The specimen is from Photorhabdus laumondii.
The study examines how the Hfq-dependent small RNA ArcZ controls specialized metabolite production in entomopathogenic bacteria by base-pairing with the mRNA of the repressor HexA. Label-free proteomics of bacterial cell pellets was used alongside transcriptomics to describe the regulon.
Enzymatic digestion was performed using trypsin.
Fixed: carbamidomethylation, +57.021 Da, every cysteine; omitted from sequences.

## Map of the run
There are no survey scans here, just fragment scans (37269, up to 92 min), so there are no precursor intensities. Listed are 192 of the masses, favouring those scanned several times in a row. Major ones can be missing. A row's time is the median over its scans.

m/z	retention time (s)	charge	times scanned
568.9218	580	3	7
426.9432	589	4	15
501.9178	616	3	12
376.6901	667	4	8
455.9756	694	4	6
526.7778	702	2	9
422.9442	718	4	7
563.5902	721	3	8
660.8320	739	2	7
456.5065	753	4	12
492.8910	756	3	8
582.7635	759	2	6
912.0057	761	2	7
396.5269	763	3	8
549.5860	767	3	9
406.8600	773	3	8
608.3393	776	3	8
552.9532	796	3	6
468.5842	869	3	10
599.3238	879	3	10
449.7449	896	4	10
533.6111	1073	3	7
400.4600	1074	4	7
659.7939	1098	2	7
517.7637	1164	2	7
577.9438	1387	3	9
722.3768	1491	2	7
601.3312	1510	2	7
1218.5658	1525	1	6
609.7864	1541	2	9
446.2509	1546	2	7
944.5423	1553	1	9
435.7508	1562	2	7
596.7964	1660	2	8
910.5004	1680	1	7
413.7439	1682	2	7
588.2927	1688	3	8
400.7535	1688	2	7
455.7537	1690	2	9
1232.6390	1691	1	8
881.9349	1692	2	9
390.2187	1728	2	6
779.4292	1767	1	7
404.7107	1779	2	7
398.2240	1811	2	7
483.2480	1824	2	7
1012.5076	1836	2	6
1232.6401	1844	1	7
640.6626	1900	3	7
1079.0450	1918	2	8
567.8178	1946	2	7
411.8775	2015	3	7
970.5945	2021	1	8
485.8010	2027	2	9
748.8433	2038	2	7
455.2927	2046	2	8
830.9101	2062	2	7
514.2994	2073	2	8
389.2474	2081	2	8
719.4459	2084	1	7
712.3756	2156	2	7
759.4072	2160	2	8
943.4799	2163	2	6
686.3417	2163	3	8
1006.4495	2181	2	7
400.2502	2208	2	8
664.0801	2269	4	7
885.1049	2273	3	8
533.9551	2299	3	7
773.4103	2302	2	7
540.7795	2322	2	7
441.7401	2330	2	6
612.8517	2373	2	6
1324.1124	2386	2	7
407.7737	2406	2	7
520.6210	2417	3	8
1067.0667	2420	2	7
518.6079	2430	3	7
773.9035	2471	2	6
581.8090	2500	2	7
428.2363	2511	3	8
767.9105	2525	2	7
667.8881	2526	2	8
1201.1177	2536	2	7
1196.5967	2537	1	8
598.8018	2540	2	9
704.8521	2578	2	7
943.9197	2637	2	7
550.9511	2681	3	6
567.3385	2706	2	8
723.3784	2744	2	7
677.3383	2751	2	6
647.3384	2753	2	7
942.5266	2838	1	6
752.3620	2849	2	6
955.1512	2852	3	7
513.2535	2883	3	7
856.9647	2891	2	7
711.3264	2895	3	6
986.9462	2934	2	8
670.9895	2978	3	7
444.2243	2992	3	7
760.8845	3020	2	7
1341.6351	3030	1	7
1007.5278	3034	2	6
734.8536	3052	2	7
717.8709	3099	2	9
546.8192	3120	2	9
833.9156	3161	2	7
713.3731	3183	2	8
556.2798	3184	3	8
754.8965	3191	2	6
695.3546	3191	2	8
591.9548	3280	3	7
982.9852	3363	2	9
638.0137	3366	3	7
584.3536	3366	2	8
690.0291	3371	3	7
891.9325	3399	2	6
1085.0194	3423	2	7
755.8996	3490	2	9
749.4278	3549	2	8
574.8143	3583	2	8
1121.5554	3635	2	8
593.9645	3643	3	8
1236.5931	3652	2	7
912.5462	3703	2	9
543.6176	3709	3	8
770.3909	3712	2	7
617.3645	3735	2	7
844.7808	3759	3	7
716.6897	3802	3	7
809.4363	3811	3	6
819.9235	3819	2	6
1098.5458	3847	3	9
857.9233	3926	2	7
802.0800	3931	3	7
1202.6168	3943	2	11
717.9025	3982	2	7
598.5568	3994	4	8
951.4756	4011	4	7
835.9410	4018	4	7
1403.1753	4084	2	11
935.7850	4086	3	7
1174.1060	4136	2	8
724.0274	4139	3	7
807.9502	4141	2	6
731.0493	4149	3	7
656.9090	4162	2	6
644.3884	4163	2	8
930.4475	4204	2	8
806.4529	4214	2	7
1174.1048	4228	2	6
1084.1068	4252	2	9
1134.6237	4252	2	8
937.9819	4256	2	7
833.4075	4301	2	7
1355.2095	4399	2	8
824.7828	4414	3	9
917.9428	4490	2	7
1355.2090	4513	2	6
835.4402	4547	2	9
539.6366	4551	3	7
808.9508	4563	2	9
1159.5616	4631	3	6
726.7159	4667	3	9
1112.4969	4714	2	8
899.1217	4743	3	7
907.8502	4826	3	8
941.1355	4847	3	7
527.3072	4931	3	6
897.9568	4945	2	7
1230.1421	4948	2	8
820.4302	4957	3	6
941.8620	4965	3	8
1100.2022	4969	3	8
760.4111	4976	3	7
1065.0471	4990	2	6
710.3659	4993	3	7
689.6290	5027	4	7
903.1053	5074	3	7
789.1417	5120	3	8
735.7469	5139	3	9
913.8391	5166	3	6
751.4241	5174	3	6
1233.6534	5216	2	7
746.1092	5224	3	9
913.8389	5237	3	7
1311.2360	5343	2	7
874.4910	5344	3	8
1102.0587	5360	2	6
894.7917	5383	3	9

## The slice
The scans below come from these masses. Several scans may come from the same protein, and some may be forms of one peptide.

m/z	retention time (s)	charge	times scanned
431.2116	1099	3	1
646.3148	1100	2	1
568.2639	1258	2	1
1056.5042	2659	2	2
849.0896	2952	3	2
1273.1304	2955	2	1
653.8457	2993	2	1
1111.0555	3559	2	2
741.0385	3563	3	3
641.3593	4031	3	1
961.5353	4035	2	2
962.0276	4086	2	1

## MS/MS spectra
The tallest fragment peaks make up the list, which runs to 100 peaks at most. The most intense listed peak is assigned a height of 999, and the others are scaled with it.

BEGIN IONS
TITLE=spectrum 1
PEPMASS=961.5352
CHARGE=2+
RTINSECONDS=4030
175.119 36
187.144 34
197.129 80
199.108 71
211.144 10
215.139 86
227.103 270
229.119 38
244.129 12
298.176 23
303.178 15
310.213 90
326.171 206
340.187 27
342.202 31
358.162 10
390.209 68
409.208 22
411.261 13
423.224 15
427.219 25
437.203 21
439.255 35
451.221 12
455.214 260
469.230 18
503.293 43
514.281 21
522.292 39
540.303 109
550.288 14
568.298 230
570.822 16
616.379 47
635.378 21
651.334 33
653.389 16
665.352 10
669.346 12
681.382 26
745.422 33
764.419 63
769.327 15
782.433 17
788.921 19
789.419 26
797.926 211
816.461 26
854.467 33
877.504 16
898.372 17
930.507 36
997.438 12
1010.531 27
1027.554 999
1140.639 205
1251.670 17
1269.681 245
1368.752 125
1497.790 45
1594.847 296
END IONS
Suggested sequence: LTIPEVELPNAELLSQR, probability 99%
Source protein: ATP-dependent RNA helicase DeaD (deaD, A0A6L9JST2)
Identified fragments: [(175.119, "y1"), (187.144, "a2"), (197.129, "b2-H2O"), (199.108, "internal-PE-CO"), (211.144, "internal-IP"), (215.139, "b2"), (227.103, "internal-PE"), (229.119, "internal-EV"), (303.178, "y2"), (310.213, "b3-H2O"), (326.171, "internal-PEV"), (340.187, "internal-IPE"), (342.202, "internal-VEL"), (358.162, "internal-EVE"), (390.209, "y3"), (439.255, "internal-IPEV"), (455.214, "internal-PEVE"), (503.293, "y4"), (514.281, "y9^2"), (568.298, "internal-PEVEL"), (570.822, "y10^2"), (616.379, "y5"), (635.378, "b6-H2O"), (653.389, "b6"), (665.352, "internal-PEVELP"), (745.422, "y6"), (764.419, "b7-H2O"), (782.433, "b7"), (788.921, "y14-H2O^2"), (789.419, "y14-NH3^2"), (797.926, "y14^2"), (816.461, "y7"), (854.467, "y15^2"), (877.504, "b8-H2O"), (930.507, "y8"), (1010.531, "y9-NH3"), (1027.554, "y9"), (1140.639, "y10"), (1251.670, "y11-H2O"), (1269.681, "y11"), (1368.752, "y12"), (1497.790, "y13"), (1594.847, "y14")]

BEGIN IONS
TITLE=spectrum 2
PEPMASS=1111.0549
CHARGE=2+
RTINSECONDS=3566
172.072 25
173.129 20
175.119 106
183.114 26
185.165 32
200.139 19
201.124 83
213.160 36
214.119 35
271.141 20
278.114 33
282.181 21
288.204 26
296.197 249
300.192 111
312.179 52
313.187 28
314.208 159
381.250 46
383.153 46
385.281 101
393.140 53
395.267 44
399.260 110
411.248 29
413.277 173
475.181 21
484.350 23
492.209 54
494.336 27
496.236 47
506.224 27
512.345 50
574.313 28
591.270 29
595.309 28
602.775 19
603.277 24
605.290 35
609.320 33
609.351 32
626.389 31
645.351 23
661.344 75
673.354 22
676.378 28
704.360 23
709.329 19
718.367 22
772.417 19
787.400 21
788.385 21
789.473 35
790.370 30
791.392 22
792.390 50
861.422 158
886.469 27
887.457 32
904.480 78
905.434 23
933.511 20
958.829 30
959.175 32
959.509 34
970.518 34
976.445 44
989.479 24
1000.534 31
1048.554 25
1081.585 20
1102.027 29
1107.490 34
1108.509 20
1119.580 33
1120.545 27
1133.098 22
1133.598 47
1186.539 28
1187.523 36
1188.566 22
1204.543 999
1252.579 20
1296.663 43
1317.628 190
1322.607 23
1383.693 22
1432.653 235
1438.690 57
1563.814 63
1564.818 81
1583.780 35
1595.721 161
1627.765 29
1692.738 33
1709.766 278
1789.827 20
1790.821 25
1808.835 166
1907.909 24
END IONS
Suggested sequence: ISLVVNYDIPMDAESYVHR, probability 99%
Source protein: ATP-dependent RNA helicase DeaD (deaD, A0A6L9JST2)
Identified fragments: [(173.129, "a2"), (175.119, "y1"), (183.114, "b2-H2O"), (185.165, "internal-LV-CO"), (201.124, "b2"), (213.160, "internal-LV"), (214.119, "internal-VN"), (278.114, "internal-NY"), (282.181, "internal-SLV-H2O"), (296.197, "b3-H2O"), (300.192, "internal-SLV"), (312.179, "y2"), (313.187, "internal-VVN"), (314.208, "b3"), (385.281, "a4"), (393.140, "internal-NYD"), (395.267, "b4-H2O"), (399.260, "internal-SLVV"), (411.248, "y3"), (413.277, "b4"), (484.350, "a5"), (492.209, "internal-VNYD"), (494.336, "b5-H2O"), (506.224, "internal-NYDI"), (512.345, "b5"), (574.313, "y4"), (602.775, "y10^2"), (603.277, "y10^2 M+1"), (626.389, "b6"), (661.344, "y5"), (861.422, "y7"), (886.469, "b8-H2O"), (887.457, "b8-NH3"), (904.480, "b8"), (976.445, "y8"), (1000.534, "b9-NH3"), (1107.490, "y9"), (1108.509, "y9 M+1"), (1186.539, "y10-H2O"), (1187.523, "y10-NH3"), (1204.543, "y10"), (1317.628, "y11"), (1432.653, "y12"), (1595.721, "y13"), (1692.738, "y14-NH3"), (1709.766, "y14"), (1790.821, "y15-H2O"), (1808.835, "y15"), (1907.909, "y16")]

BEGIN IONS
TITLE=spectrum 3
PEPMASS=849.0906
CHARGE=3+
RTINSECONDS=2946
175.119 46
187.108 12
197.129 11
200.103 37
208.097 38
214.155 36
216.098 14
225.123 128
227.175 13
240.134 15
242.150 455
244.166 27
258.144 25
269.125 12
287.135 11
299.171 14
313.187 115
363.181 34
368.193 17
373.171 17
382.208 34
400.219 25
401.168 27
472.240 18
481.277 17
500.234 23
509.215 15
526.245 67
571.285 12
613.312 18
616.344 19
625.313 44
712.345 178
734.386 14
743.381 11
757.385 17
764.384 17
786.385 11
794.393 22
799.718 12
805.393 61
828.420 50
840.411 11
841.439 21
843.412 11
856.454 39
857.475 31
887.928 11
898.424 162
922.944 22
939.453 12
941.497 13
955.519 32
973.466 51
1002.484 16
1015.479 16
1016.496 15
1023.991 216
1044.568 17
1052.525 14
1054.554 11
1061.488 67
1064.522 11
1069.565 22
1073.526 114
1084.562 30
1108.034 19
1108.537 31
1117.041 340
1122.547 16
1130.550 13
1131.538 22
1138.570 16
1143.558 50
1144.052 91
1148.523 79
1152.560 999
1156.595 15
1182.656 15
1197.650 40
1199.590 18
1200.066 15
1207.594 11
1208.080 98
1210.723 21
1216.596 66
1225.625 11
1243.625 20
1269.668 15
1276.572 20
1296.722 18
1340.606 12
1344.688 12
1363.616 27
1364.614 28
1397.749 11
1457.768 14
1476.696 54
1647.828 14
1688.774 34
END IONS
Suggested sequence: IQASVTTRPDISQSYWSVYGMR, probability 99%
Source protein: ATP-dependent RNA helicase DeaD (deaD, A0A6L9JST2)
Identified fragments: [(175.119, "y1"), (187.108, "internal-SV"), (200.103, "internal-QA"), (214.155, "a2"), (216.098, "internal-SQ"), (225.123, "b2-NH3"), (240.134, "internal-ASV-H2O"), (242.150, "b2"), (258.144, "internal-ASV"), (269.125, "internal-QAS-H2O"), (287.135, "internal-QAS"), (313.187, "b3"), (363.181, "y3"), (382.208, "b4-H2O"), (400.219, "b4"), (481.277, "b5-H2O"), (509.215, "y4-NH3"), (526.245, "y4"), (625.313, "y5"), (712.345, "y6"), (843.412, "p-NH3^3"), (898.424, "y7"), (922.944, "y15^2"), (973.466, "y16^2"), (1015.479, "y17-NH3^2"), (1023.991, "y17^2"), (1061.488, "y8"), (1064.522, "y18-H2O^2"), (1069.565, "b10"), (1073.526, "y18^2"), (1108.034, "y19-H2O^2"), (1108.537, "y19-H2O^2 M+1"), (1117.041, "y19^2"), (1143.558, "y20-H2O^2"), (1144.052, "y20-NH3^2"), (1148.523, "y9"), (1152.560, "y20^2"), (1182.656, "b11"), (1208.080, "y21-NH3^2"), (1216.596, "y21^2"), (1276.572, "y10"), (1363.616, "y11"), (1364.614, "y11 M+1"), (1397.749, "b13"), (1476.696, "y12"), (1647.828, "b15"), (1688.774, "y14")]

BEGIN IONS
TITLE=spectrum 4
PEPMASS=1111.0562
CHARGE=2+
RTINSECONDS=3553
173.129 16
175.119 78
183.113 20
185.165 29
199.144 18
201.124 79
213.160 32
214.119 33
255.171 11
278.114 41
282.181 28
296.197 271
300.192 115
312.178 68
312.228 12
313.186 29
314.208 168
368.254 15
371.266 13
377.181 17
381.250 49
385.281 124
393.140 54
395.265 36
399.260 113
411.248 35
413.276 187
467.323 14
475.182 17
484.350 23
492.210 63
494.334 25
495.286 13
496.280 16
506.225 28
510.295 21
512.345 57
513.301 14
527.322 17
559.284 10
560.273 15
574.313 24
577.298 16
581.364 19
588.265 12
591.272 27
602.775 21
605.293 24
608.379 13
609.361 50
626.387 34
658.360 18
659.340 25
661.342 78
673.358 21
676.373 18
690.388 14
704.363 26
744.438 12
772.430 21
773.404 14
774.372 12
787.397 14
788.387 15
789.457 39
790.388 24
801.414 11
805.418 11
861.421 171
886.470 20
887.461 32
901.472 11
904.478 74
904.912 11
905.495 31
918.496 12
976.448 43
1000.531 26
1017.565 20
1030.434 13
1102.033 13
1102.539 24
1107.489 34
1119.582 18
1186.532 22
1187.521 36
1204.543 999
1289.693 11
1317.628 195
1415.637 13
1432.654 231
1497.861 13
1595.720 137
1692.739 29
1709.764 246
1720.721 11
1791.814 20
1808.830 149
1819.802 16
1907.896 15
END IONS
The same precursor as scan 2 and at about the same time. The peaks in common include scan 2's y10, y10^2, y11, y12, y13, y14, y15 and y16.
Suggested sequence: ISLVVNYDIPMDAESYVHR, probability 99%
Source protein: ATP-dependent RNA helicase DeaD (deaD, A0A6L9JST2)
Identified fragments: [(173.129, "a2"), (175.119, "y1"), (183.113, "b2-H2O"), (185.165, "internal-LV-CO"), (199.144, "internal-VV"), (201.124, "b2"), (213.160, "internal-LV"), (214.119, "internal-VN"), (278.114, "internal-NY"), (282.181, "internal-SLV-H2O"), (296.197, "b3-H2O"), (300.192, "internal-SLV"), (312.178, "y2"), (312.228, "internal-LVV"), (313.186, "internal-VVN"), (314.208, "b3"), (377.181, "internal-VNY"), (385.281, "a4"), (393.140, "internal-NYD"), (395.265, "b4-H2O"), (399.260, "internal-SLVV"), (411.248, "y3"), (413.276, "b4"), (484.350, "a5"), (492.210, "internal-VNYD"), (494.334, "b5-H2O"), (506.225, "internal-NYDI"), (512.345, "b5"), (574.313, "y4"), (602.775, "y10^2"), (608.379, "b6-H2O"), (609.361, "b6-NH3"), (626.387, "b6"), (661.342, "y5"), (772.430, "b7-NH3"), (789.457, "b7"), (790.388, "y6"), (861.421, "y7"), (886.470, "b8-H2O"), (904.478, "b8"), (904.912, "y15^2"), (905.495, "b8 M+1"), (976.448, "y8"), (1000.531, "b9-NH3"), (1017.565, "b9"), (1102.539, "p-NH3^2"), (1107.489, "y9"), (1186.532, "y10-H2O"), (1187.521, "y10-NH3"), (1204.543, "y10"), (1317.628, "y11"), (1415.637, "y12-NH3"), (1432.654, "y12"), (1595.720, "y13"), (1692.739, "y14-NH3"), (1709.764, "y14"), (1791.814, "y15-NH3"), (1808.830, "y15"), (1907.896, "y16")]

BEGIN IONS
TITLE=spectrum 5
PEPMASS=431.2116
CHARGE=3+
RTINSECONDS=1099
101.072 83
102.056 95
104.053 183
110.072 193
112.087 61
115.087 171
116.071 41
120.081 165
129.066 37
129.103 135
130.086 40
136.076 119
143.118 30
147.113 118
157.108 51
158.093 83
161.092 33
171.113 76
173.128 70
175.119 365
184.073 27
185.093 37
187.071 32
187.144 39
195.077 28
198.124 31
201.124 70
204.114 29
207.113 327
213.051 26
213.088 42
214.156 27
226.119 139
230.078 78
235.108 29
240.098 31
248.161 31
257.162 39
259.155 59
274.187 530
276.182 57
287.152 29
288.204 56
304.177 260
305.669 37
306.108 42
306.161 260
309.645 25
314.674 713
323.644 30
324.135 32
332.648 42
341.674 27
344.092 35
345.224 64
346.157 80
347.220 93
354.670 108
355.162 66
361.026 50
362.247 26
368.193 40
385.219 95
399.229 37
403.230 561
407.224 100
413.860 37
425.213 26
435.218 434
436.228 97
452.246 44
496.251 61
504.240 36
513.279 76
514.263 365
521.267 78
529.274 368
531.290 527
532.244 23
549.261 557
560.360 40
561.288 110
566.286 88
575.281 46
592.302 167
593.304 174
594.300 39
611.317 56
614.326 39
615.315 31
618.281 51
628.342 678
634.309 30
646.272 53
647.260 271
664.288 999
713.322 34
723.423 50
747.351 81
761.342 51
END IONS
Suggested sequence: RFMNDPQEVR, probability 99%
Source protein: ATP-dependent RNA helicase DeaD (deaD, A0A6L9JST2)
Identified fragments: [(101.072, "Imm-Q"), (102.056, "Imm-E"), (104.053, "Imm-M"), (112.087, "Imm-R-NH3"), (120.081, "Imm-F"), (157.108, "y1-H2O"), (158.093, "y1-NH3"), (175.119, "y1"), (185.093, "internal-DP-CO"), (198.124, "internal-PQ-CO"), (213.088, "internal-DP"), (226.119, "internal-PQ"), (230.078, "internal-ND"), (257.162, "y2-NH3"), (274.187, "y2"), (276.182, "a2"), (287.152, "b2-NH3"), (304.177, "b2"), (305.669, "y5-H2O^2"), (306.161, "y5-NH3^2"), (314.674, "y5^2"), (323.644, "b5-H2O^2"), (324.135, "b5-NH3^2"), (332.648, "b5^2"), (355.162, "internal-PQE"), (385.219, "y3-H2O"), (403.230, "y3"), (407.224, "a3"), (425.213, "p-H2O^3"), (435.218, "b3"), (436.228, "b3 M+1"), (513.279, "y4-H2O"), (514.263, "y4-NH3"), (521.267, "a4"), (531.290, "y4"), (549.261, "b4"), (611.317, "y5-NH3"), (628.342, "y5"), (646.272, "b5-H2O"), (647.260, "b5-NH3"), (664.288, "b5"), (761.342, "b6")]

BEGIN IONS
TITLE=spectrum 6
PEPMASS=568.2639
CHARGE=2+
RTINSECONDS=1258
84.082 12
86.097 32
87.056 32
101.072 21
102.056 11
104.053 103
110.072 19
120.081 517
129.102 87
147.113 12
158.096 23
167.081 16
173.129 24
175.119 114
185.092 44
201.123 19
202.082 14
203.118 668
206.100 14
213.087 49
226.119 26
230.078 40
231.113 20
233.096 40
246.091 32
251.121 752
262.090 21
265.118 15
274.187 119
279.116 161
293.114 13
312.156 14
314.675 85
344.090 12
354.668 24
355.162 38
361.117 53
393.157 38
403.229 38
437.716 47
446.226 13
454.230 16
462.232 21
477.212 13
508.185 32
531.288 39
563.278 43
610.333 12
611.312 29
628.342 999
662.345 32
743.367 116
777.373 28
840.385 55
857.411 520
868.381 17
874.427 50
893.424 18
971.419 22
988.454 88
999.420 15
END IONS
Against scan 5, the neutral mass is about 156.10 Da lighter. Shared peaks include that scan's y1, y2, y3, y4, y5 and y5^2. Moved by the same mass: scan 5's b3 to 279.116 (b2 here), b4 to 393.157 (b3 here), b5 to 508.185 (b4 here).
Suggested sequence: FMNDPQEVR, probability 99%
Source protein: ATP-dependent RNA helicase DeaD (deaD, A0A6L9JST2)
Identified fragments: [(87.056, "Imm-N"), (101.072, "Imm-Q"), (102.056, "Imm-E"), (104.053, "Imm-M"), (120.081, "Imm-F"), (175.119, "y1"), (185.092, "internal-DP-CO"), (202.082, "internal-ND-CO"), (213.087, "internal-DP"), (226.119, "internal-PQ"), (230.078, "internal-ND"), (246.091, "internal-MN"), (251.121, "a2"), (274.187, "y2"), (279.116, "b2"), (314.675, "y5^2"), (355.162, "internal-PQE"), (361.117, "internal-MND"), (393.157, "b3"), (403.229, "y3"), (454.230, "internal-PQEV"), (508.185, "b4"), (531.288, "y4"), (610.333, "y5-H2O"), (611.312, "y5-NH3"), (628.342, "y5"), (743.367, "y6"), (840.385, "y7-NH3"), (857.411, "y7"), (971.419, "y8-NH3"), (988.454, "y8")]

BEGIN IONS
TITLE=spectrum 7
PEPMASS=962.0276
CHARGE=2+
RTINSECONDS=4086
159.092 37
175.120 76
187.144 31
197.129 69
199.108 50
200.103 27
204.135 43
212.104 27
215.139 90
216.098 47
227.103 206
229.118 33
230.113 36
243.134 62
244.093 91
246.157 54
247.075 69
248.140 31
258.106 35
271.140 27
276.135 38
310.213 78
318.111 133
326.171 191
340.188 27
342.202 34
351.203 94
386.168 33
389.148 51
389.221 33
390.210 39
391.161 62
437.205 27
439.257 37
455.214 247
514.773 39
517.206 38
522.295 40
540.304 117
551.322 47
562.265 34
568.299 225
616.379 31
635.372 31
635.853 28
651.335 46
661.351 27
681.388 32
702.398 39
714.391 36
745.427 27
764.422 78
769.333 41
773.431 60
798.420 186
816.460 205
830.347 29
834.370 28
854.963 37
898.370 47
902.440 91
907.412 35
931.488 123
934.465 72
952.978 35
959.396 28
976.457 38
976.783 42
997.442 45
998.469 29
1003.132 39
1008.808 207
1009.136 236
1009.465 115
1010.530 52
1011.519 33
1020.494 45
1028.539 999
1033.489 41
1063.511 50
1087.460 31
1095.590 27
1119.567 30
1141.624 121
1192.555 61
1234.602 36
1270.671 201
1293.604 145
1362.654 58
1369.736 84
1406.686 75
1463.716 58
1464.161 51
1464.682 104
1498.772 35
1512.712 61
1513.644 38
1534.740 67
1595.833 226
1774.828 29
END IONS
Against scan 1, the neutral mass is about 0.98 Da heavier. Recurring here: that scan's b2, y1, y3, y5, y6 and y7. Moved by the same mass, divided by the ion's charge: that scan's y8 to 931.488, y9 to 1028.539, y9^2 to 514.773, y10 to 1141.624, y11 to 1270.671.
Suggested sequence: LTIPEVELPN(+0.98)AELLSQR, probability 99%
Source protein: ATP-dependent RNA helicase DeaD (deaD, A0A6L9JST2)
Identified fragments: [(175.120, "y1"), (187.144, "a2"), (197.129, "b2-H2O"), (215.139, "b2"), (310.213, "b3-H2O"), (326.171, "internal-PEV"), (340.188, "internal-IPE"), (342.202, "internal-VEL"), (390.210, "y3"), (439.257, "internal-IPEV"), (455.214, "internal-PEVE"), (514.773, "y9^2"), (568.299, "internal-PEVEL"), (616.379, "y5"), (635.372, "b6-H2O"), (745.427, "y6"), (764.422, "b7-H2O"), (798.420, "y14^2"), (816.460, "y7"), (854.963, "y15^2"), (931.488, "y8"), (1010.530, "y9-H2O"), (1011.519, "y9-NH3"), (1028.539, "y9"), (1141.624, "y10"), (1270.671, "y11"), (1369.736, "y12"), (1498.772, "y13"), (1595.833, "y14")]

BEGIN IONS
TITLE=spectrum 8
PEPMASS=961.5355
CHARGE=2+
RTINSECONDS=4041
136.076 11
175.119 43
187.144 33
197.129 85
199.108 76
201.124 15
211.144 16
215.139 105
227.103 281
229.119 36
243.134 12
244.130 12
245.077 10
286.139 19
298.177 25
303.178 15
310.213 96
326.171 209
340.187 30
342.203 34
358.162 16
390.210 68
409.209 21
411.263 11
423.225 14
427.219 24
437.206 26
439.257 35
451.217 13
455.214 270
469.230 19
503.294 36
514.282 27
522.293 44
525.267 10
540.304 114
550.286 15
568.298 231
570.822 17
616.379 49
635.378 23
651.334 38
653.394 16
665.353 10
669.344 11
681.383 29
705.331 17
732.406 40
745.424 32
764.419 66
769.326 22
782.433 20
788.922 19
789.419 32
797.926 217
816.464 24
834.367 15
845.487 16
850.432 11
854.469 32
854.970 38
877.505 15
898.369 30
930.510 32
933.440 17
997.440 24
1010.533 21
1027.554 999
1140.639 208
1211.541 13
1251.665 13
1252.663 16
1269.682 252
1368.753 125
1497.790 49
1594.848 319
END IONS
The same precursor as scan 1 and at about the same time. Shared peaks include that scan's y10, y10^2, y11, y12, y13, y14, y14^2 and y15^2.
Suggested sequence: LTIPEVELPNAELLSQR, probability 99%
Source protein: ATP-dependent RNA helicase DeaD (deaD, A0A6L9JST2)
Identified fragments: [(175.119, "y1"), (187.144, "a2"), (197.129, "b2-H2O"), (199.108, "internal-PE-CO"), (201.124, "internal-LS"), (211.144, "internal-IP"), (215.139, "b2"), (227.103, "internal-PE"), (229.119, "internal-EV"), (243.134, "internal-EL"), (303.178, "y2"), (310.213, "b3-H2O"), (326.171, "internal-PEV"), (340.187, "internal-IPE"), (342.203, "internal-VEL"), (358.162, "internal-EVE"), (390.210, "y3"), (439.257, "internal-IPEV"), (455.214, "internal-PEVE"), (503.294, "y4"), (514.282, "y9^2"), (525.267, "internal-PNAEL"), (568.298, "internal-PEVEL"), (570.822, "y10^2"), (616.379, "y5"), (635.378, "b6-H2O"), (653.394, "b6"), (665.353, "internal-PEVELP"), (745.424, "y6"), (764.419, "b7-H2O"), (782.433, "b7"), (788.922, "y14-H2O^2"), (789.419, "y14-NH3^2"), (797.926, "y14^2"), (816.464, "y7"), (854.469, "y15^2"), (854.970, "y15^2 M+1"), (877.505, "b8-H2O"), (930.510, "y8"), (1010.533, "y9-NH3"), (1027.554, "y9"), (1140.639, "y10"), (1251.665, "y11-H2O"), (1252.663, "y11-NH3"), (1269.682, "y11"), (1368.753, "y12"), (1497.790, "y13"), (1594.848, "y14")]

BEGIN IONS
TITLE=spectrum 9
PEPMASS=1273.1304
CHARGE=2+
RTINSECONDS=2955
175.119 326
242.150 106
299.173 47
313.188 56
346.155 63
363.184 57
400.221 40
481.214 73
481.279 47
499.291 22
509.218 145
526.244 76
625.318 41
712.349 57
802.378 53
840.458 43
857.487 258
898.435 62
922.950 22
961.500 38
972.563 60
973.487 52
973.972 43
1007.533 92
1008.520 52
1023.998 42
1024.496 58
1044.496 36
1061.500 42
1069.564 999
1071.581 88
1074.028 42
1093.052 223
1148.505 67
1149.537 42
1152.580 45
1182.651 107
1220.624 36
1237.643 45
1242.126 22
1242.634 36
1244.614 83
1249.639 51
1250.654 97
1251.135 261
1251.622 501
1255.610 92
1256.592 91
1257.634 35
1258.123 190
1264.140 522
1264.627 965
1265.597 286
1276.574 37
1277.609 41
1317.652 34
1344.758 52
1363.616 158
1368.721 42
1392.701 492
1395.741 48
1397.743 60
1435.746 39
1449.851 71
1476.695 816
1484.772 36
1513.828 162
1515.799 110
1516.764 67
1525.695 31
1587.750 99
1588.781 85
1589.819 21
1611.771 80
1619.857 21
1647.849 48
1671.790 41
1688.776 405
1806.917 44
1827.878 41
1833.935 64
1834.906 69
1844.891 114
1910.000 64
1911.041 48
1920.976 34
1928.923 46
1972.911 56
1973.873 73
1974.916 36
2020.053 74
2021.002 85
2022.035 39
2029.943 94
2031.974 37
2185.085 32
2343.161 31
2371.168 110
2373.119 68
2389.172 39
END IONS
The same neutral mass as scan 3, at another charge and at about the same time. Shared peaks include that scan's y10, y11, y12, y14, y15^2, y16^2, y17^2 and y20^2.
Suggested sequence: IQASVTTRPDISQSYWSVYGMR, probability 99%
Source protein: ATP-dependent RNA helicase DeaD (deaD, A0A6L9JST2)
Identified fragments: [(175.119, "y1"), (242.150, "b2"), (313.188, "b3"), (346.155, "y3-NH3"), (363.184, "y3"), (400.221, "b4"), (481.279, "b5-H2O"), (499.291, "b5"), (509.218, "y4-NH3"), (526.244, "y4"), (625.318, "y5"), (712.349, "y6"), (840.458, "b8-NH3"), (857.487, "b8"), (898.435, "y7"), (922.950, "y15^2"), (973.487, "y16^2"), (973.972, "y16^2 M+1"), (1023.998, "y17^2"), (1024.496, "y17^2 M+1"), (1044.496, "y8-NH3"), (1061.500, "y8"), (1069.564, "b10"), (1148.505, "y9"), (1152.580, "y20^2"), (1182.651, "b11"), (1264.140, "p-H2O^2"), (1264.627, "p-NH3^2"), (1276.574, "y10"), (1363.616, "y11"), (1397.743, "b13"), (1476.695, "y12"), (1484.772, "b14"), (1619.857, "a15"), (1647.849, "b15"), (1671.790, "y14-NH3"), (1688.776, "y14"), (1827.878, "y15-NH3"), (1833.935, "b16"), (1844.891, "y15"), (1920.976, "b17"), (1928.923, "y16-NH3"), (2020.053, "b18"), (2029.943, "y17-NH3"), (2343.161, "a21"), (2371.168, "b21")]

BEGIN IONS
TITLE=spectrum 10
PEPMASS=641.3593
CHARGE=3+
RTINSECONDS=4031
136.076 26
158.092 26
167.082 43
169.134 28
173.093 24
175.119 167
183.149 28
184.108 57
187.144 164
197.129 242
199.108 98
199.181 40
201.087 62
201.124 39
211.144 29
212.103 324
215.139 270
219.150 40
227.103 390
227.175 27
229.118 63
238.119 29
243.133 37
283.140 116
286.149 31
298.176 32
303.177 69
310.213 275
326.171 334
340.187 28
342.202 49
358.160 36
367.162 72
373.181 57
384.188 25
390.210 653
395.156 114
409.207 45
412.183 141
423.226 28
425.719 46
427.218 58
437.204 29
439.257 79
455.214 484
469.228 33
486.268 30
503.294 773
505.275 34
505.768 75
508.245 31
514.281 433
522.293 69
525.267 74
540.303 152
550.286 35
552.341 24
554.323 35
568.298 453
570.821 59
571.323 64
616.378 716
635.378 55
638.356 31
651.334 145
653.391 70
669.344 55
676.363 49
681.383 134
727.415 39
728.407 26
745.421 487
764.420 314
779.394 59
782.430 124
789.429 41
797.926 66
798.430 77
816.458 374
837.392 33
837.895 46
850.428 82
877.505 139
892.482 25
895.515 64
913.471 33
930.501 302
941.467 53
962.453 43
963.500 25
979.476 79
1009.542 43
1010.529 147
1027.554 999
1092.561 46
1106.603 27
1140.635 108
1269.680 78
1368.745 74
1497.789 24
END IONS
The same neutral mass as scan 1, at another charge and at about the same time. The peaks in common include scan 1's y9, y9^2, y10, y10^2, y11, y12, y13 and y14^2.
Suggested sequence: LTIPEVELPNAELLSQR, probability 99%
Source protein: ATP-dependent RNA helicase DeaD (deaD, A0A6L9JST2)
Identified fragments: [(158.092, "y1-NH3"), (173.093, "internal-AE-CO"), (175.119, "y1"), (183.149, "internal-IP-CO"), (184.108, "internal-PN-CO"), (187.144, "a2"), (197.129, "b2-H2O"), (199.108, "internal-PE-CO"), (199.181, "internal-LL-CO"), (201.087, "internal-AE"), (201.124, "internal-LS"), (211.144, "internal-IP"), (212.103, "internal-PN"), (215.139, "b2"), (227.103, "internal-PE"), (227.175, "internal-LL"), (229.118, "internal-EV"), (243.133, "internal-EL"), (283.140, "internal-PNA"), (286.149, "y2-NH3"), (303.177, "y2"), (310.213, "b3-H2O"), (326.171, "internal-PEV"), (340.187, "internal-IPE"), (342.202, "internal-VEL"), (358.160, "internal-EVE"), (373.181, "y3-NH3"), (390.210, "y3"), (412.183, "internal-PNAE"), (439.257, "internal-IPEV"), (455.214, "internal-PEVE"), (486.268, "y4-NH3"), (503.294, "y4"), (505.275, "y9-H2O^2"), (505.768, "y9-NH3^2"), (514.281, "y9^2"), (525.267, "internal-PNAEL"), (554.323, "b5"), (568.298, "internal-PEVEL"), (570.821, "y10^2"), (571.323, "y10^2 M+1"), (616.378, "y5"), (638.356, "internal-PNAELL"), (653.391, "b6"), (676.363, "y12-NH3^2"), (727.415, "y6-H2O"), (728.407, "y6-H2O M+1"), (745.421, "y6"), (764.420, "b7-H2O"), (782.430, "b7"), (797.926, "y14^2"), (798.430, "y14^2 M+1"), (816.458, "y7"), (877.505, "b8-H2O"), (895.515, "b8"), (913.471, "y8-NH3"), (930.501, "y8"), (1009.542, "y9-H2O"), (1010.529, "y9-NH3"), (1027.554, "y9"), (1106.603, "b10"), (1140.635, "y10"), (1269.680, "y11"), (1368.745, "y12"), (1497.789, "y13")]

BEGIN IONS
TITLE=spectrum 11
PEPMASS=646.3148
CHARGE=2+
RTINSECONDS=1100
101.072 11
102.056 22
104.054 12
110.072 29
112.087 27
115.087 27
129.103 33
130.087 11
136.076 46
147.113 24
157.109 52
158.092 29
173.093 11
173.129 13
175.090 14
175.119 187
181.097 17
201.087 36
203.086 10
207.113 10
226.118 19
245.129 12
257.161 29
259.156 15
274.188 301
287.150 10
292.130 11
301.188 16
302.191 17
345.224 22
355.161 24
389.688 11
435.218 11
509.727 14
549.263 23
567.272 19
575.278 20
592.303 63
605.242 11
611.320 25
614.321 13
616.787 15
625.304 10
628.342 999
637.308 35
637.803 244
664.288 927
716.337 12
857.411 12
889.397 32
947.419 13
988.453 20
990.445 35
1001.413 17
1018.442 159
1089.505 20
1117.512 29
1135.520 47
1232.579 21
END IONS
Same neutral mass as scan 5, at another charge and at about the same time. The peaks in common include that scan's b3, b4, b5, y1, y2 and y5.
Suggested sequence: RFMNDPQEVR, probability 99%
Source protein: ATP-dependent RNA helicase DeaD (deaD, A0A6L9JST2)
Identified fragments: [(101.072, "Imm-Q"), (102.056, "Imm-E"), (104.054, "Imm-M"), (112.087, "Imm-R-NH3"), (157.109, "y1-H2O"), (158.092, "y1-NH3"), (175.119, "y1"), (226.118, "internal-PQ"), (257.161, "y2-NH3"), (274.188, "y2"), (287.150, "b2-NH3"), (355.161, "internal-PQE"), (435.218, "b3"), (509.727, "b8^2"), (549.263, "b4"), (611.320, "y5-NH3"), (628.342, "y5"), (637.308, "p-H2O^2"), (637.803, "p-NH3^2"), (664.288, "b5"), (857.411, "y7"), (889.397, "b7"), (988.453, "y8"), (990.445, "a8"), (1001.413, "b8-NH3"), (1018.442, "b8"), (1089.505, "a9"), (1117.512, "b9"), (1135.520, "y9")]

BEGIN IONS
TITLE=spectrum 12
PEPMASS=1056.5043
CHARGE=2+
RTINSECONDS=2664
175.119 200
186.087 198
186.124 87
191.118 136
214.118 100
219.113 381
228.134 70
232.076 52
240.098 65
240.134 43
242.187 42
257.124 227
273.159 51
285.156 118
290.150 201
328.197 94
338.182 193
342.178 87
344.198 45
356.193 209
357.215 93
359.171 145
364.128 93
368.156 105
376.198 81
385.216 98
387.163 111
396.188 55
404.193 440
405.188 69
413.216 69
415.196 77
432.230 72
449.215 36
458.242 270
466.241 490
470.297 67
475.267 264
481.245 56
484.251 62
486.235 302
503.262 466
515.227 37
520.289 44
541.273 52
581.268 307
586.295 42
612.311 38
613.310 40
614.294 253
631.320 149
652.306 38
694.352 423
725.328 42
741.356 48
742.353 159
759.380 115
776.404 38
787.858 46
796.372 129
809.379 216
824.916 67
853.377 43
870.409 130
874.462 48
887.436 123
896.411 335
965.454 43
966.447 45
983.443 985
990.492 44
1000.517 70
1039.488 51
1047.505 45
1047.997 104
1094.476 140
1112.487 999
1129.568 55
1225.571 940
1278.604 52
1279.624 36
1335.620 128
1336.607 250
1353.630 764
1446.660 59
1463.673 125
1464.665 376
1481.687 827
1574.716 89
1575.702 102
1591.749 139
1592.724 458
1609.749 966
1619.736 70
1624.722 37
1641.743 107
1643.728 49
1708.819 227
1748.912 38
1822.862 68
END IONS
Suggested sequence: FAANVQQQLESSDLDQYR, probability 99%
Source protein: ATP-dependent RNA helicase DeaD (deaD, A0A6L9JST2)
Identified fragments: [(175.119, "y1"), (186.087, "internal-AN"), (186.124, "internal-NV-CO"), (191.118, "a2"), (214.118, "internal-NV"), (219.113, "b2"), (228.134, "internal-VQ"), (257.124, "internal-QQ"), (285.156, "internal-ANV"), (290.150, "b3"), (338.182, "y2"), (342.178, "internal-NVQ"), (356.193, "internal-VQQ"), (376.198, "a4"), (387.163, "b4-NH3"), (404.193, "b4"), (413.216, "internal-ANVQ"), (449.215, "y3-NH3"), (466.241, "y3"), (475.267, "a5"), (484.251, "internal-VQQQ"), (486.235, "b5-NH3"), (503.262, "b5"), (581.268, "y4"), (614.294, "b6-NH3"), (631.320, "b6"), (694.352, "y5"), (742.353, "b7-NH3"), (759.380, "b7"), (796.372, "y13-H2O^2"), (809.379, "y6"), (870.409, "b8-NH3"), (887.436, "b8"), (896.411, "y7"), (983.443, "y8"), (1000.517, "b9"), (1047.505, "p-H2O^2"), (1047.997, "p-NH3^2"), (1094.476, "y9-H2O"), (1112.487, "y9"), (1129.568, "b10"), (1225.571, "y10"), (1335.620, "y11-H2O"), (1336.607, "y11-NH3"), (1353.630, "y11"), (1463.673, "y12-H2O"), (1464.665, "y12-NH3"), (1481.687, "y12"), (1591.749, "y13-H2O"), (1592.724, "y13-NH3"), (1609.749, "y13"), (1708.819, "y14"), (1822.862, "y15")]

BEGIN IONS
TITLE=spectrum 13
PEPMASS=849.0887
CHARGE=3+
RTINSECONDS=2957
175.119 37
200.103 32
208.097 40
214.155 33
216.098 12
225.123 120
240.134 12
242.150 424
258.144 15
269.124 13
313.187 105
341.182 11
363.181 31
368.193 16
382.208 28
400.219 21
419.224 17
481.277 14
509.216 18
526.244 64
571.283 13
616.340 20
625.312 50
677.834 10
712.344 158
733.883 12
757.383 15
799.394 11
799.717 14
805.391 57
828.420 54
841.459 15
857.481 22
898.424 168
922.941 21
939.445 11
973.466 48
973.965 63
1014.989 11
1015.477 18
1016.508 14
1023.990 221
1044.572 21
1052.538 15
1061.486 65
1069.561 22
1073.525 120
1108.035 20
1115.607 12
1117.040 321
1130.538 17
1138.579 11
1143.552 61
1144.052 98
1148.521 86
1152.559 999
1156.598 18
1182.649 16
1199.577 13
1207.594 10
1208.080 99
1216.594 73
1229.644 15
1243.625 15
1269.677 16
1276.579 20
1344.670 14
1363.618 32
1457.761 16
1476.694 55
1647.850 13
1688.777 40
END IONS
The same neutral mass as scan 9, in a different charge state and at about the same time. Shared peaks include that scan's y10, y11, y12, y14, y15^2, y16^2, y17^2 and y20^2.
Suggested sequence: IQASVTTRPDISQSYWSVYGMR, probability 99%
Source protein: ATP-dependent RNA helicase DeaD (deaD, A0A6L9JST2)
Identified fragments: [(175.119, "y1"), (200.103, "internal-QA"), (214.155, "a2"), (216.098, "internal-SQ"), (225.123, "b2-NH3"), (240.134, "internal-ASV-H2O"), (242.150, "b2"), (258.144, "internal-ASV"), (313.187, "b3"), (363.181, "y3"), (382.208, "b4-H2O"), (400.219, "b4"), (481.277, "b5-H2O"), (509.216, "y4-NH3"), (526.244, "y4"), (625.312, "y5"), (712.344, "y6"), (733.883, "b14-H2O^2"), (857.481, "b8"), (898.424, "y7"), (922.941, "y15^2"), (973.466, "y16^2"), (973.965, "y16^2 M+1"), (1014.989, "y17-H2O^2"), (1015.477, "y17-NH3^2"), (1023.990, "y17^2"), (1052.538, "b10-NH3"), (1061.486, "y8"), (1069.561, "b10"), (1073.525, "y18^2"), (1108.035, "y19-H2O^2"), (1117.040, "y19^2"), (1143.552, "y20-H2O^2"), (1144.052, "y20-NH3^2"), (1148.521, "y9"), (1152.559, "y20^2"), (1182.649, "b11"), (1208.080, "y21-NH3^2"), (1216.594, "y21^2"), (1269.677, "b12"), (1276.579, "y10"), (1363.618, "y11"), (1476.694, "y12"), (1688.777, "y14")]

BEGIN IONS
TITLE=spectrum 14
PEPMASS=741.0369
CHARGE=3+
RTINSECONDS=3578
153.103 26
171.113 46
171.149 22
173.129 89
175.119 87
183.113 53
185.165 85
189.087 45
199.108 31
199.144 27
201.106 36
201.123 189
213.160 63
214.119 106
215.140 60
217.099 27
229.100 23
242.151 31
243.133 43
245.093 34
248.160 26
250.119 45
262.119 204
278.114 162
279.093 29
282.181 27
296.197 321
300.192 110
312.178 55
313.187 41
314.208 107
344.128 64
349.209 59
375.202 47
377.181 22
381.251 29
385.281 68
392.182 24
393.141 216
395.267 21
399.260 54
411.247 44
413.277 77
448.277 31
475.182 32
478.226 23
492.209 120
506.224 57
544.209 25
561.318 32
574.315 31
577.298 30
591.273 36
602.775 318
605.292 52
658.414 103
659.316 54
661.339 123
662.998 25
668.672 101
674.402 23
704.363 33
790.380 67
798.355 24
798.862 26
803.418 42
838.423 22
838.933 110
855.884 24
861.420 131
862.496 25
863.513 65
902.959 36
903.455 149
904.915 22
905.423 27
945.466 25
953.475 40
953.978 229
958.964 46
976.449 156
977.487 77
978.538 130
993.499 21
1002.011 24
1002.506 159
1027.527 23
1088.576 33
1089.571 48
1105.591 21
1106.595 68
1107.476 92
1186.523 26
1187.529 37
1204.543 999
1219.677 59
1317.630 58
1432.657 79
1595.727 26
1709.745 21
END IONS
The same neutral mass as scan 2, at another charge and at about the same time. Shared peaks include that scan's y8, y9, y10, y10^2, y11, y12, y13 and y14.
Suggested sequence: ISLVVNYDIPMDAESYVHR, probability 99%
Source protein: ATP-dependent RNA helicase DeaD (deaD, A0A6L9JST2)
Identified fragments: [(171.149, "internal-VV-CO"), (173.129, "a2"), (175.119, "y1"), (183.113, "b2-H2O"), (185.165, "internal-LV-CO"), (199.144, "internal-VV"), (201.106, "internal-PM-CO"), (201.123, "b2"), (213.160, "internal-LV"), (214.119, "internal-VN"), (229.100, "internal-PM"), (250.119, "internal-NY-CO"), (278.114, "internal-NY"), (279.093, "internal-YD"), (282.181, "internal-SLV-H2O"), (296.197, "b3-H2O"), (300.192, "internal-SLV"), (312.178, "y2"), (313.187, "internal-VVN"), (314.208, "b3"), (344.128, "internal-PMD"), (377.181, "internal-VNY"), (385.281, "a4"), (392.182, "internal-YDI"), (393.141, "internal-NYD"), (395.267, "b4-H2O"), (399.260, "internal-SLVV"), (411.247, "y3"), (413.277, "b4"), (492.209, "internal-VNYD"), (506.224, "internal-NYDI"), (544.209, "internal-PMDAE"), (574.315, "y4"), (602.775, "y10^2"), (659.316, "y11^2"), (661.339, "y5"), (790.380, "y6"), (798.355, "y13^2"), (798.862, "y13^2 M+1"), (861.420, "y7"), (904.915, "y15^2"), (905.423, "y15^2 M+1"), (976.449, "y8"), (1107.476, "y9"), (1186.523, "y10-H2O"), (1187.529, "y10-NH3"), (1204.543, "y10"), (1317.630, "y11"), (1432.657, "y12"), (1595.727, "y13"), (1709.745, "y14")]
Probable co-eluting peptide: FNLQDGFPLVTTK (2+, m/z 740.40): y2 248.160, b2 262.119, y3 349.209, b3 375.202, y4 448.277, y6 658.414, y8 862.496, y10 1105.591

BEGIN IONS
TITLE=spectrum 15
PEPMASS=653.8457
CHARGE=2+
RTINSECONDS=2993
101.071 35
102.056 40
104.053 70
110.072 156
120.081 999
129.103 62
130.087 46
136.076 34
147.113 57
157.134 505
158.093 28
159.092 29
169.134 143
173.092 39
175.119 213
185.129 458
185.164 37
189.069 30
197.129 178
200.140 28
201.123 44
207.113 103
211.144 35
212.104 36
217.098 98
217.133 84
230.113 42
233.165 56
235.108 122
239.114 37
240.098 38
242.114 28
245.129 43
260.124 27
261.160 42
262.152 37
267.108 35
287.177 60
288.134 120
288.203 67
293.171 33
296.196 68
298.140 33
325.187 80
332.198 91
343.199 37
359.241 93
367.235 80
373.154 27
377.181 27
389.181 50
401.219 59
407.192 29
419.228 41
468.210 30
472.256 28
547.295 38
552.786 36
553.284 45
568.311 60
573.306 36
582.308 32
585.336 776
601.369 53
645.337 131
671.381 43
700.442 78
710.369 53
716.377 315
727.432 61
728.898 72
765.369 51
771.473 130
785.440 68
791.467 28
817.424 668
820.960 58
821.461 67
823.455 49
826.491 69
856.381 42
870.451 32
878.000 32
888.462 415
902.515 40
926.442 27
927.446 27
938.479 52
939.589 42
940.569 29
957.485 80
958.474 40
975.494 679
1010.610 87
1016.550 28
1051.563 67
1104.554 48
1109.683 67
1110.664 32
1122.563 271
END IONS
Suggested sequence: ALFSATMPEAIR, probability 99%
Source protein: ATP-dependent RNA helicase DeaD (deaD, A0A6L9JST2)
Identified fragments: [(102.056, "Imm-E"), (104.053, "Imm-M"), (120.081, "Imm-F"), (157.134, "a2"), (158.093, "y1-NH3"), (173.092, "internal-AT"), (175.119, "y1"), (185.129, "b2"), (207.113, "internal-FS-CO"), (217.098, "internal-FS-H2O"), (233.165, "internal-LF-CO"), (235.108, "internal-FS"), (242.114, "internal-SAT-H2O"), (260.124, "internal-SAT"), (261.160, "internal-LF"), (288.203, "y2"), (298.140, "internal-PEA"), (332.198, "b3"), (359.241, "y3"), (401.219, "b4-H2O"), (407.192, "internal-FSAT"), (419.228, "b4"), (472.256, "b5-H2O"), (568.311, "y5-NH3"), (573.306, "b6-H2O"), (585.336, "y5"), (645.337, "p-NH3^2"), (716.377, "y6"), (817.424, "y7"), (870.451, "y8-H2O"), (888.462, "y8"), (957.485, "y9-H2O"), (958.474, "y9-NH3"), (975.494, "y9"), (1104.554, "y10-H2O"), (1122.563, "y10")]

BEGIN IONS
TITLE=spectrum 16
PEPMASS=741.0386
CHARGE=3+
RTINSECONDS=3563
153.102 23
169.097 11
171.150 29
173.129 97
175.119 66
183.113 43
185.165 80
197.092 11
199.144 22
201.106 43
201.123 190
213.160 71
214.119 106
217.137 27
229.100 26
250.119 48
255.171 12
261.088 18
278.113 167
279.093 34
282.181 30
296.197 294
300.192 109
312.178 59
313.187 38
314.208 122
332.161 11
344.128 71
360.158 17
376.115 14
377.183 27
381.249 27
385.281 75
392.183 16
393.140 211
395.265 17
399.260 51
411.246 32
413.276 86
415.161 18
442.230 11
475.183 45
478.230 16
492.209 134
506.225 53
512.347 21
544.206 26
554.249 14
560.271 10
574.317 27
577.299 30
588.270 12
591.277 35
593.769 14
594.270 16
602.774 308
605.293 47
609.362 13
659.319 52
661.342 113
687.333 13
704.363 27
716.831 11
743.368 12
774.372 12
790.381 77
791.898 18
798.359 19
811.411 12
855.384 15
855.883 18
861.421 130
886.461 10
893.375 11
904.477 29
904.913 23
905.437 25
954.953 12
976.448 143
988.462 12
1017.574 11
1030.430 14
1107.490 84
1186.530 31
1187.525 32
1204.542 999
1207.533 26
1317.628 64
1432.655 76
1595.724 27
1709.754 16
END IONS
The same neutral mass as scan 2, at another charge and at about the same time. Shared peaks include scan 2's y8, y9, y10, y10^2, y11, y12, y13 and y14.
Suggested sequence: ISLVVNYDIPMDAESYVHR, probability 99%
Source protein: ATP-dependent RNA helicase DeaD (deaD, A0A6L9JST2)
Identified fragments: [(171.150, "internal-VV-CO"), (173.129, "a2"), (175.119, "y1"), (183.113, "b2-H2O"), (185.165, "internal-LV-CO"), (199.144, "internal-VV"), (201.106, "internal-PM-CO"), (201.123, "b2"), (213.160, "internal-LV"), (214.119, "internal-VN"), (229.100, "internal-PM"), (250.119, "internal-NY-CO"), (278.113, "internal-NY"), (279.093, "internal-YD"), (282.181, "internal-SLV-H2O"), (296.197, "b3-H2O"), (300.192, "internal-SLV"), (312.178, "y2"), (313.187, "internal-VVN"), (314.208, "b3"), (344.128, "internal-PMD"), (377.183, "internal-VNY"), (385.281, "a4"), (392.183, "internal-YDI"), (393.140, "internal-NYD"), (395.265, "b4-H2O"), (399.260, "internal-SLVV"), (411.246, "y3"), (413.276, "b4"), (415.161, "internal-PMDA"), (492.209, "internal-VNYD"), (506.225, "internal-NYDI"), (512.347, "b5"), (544.206, "internal-PMDAE"), (554.249, "y9^2"), (593.769, "y10-H2O^2"), (594.270, "y10-H2O^2 M+1"), (602.774, "y10^2"), (609.362, "b6-NH3"), (659.319, "y11^2"), (661.342, "y5"), (716.831, "y12^2"), (790.381, "y6"), (798.359, "y13^2"), (855.384, "y14^2"), (855.883, "y14^2 M+1"), (861.421, "y7"), (886.461, "b8-H2O"), (904.477, "b8"), (904.913, "y15^2"), (976.448, "y8"), (1107.490, "y9"), (1186.530, "y10-H2O"), (1187.525, "y10-NH3"), (1204.542, "y10"), (1317.628, "y11"), (1432.655, "y12"), (1595.724, "y13"), (1709.754, "y14")]

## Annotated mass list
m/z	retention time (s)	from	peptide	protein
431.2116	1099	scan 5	RFMNDPQEVR	deaD
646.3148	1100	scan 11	RFMNDPQEVR	deaD
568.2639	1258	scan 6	FMNDPQEVR	deaD
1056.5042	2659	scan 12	FAANVQQQLESSDLDQYR	deaD
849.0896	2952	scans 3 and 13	IQASVTTRPDISQSYWSVYGMR	deaD
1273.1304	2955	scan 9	IQASVTTRPDISQSYWSVYGMR	deaD
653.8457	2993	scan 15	ALFSATMPEAIR	deaD
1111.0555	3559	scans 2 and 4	ISLVVNYDIPMDAESYVHR	deaD
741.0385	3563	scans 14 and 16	ISLVVNYDIPMDAESYVHR	deaD
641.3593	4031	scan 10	LTIPEVELPNAELLSQR	deaD
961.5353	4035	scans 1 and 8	LTIPEVELPNAELLSQR	deaD
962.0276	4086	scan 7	LTIPEVELPN(+0.98)AELLSQR	deaD

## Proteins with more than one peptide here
- Scans 1, 2, 3, 4, 5, 6, 7, 8, 9, 10, 11, 12, 13, 14, 15 and 16: 7 peptides of ATP-dependent RNA helicase DeaD (deaD, A0A6L9JST2). These scans cover residues 185-196, 201-232, 315-333, 367-383 and 388-405 of its 639 residues.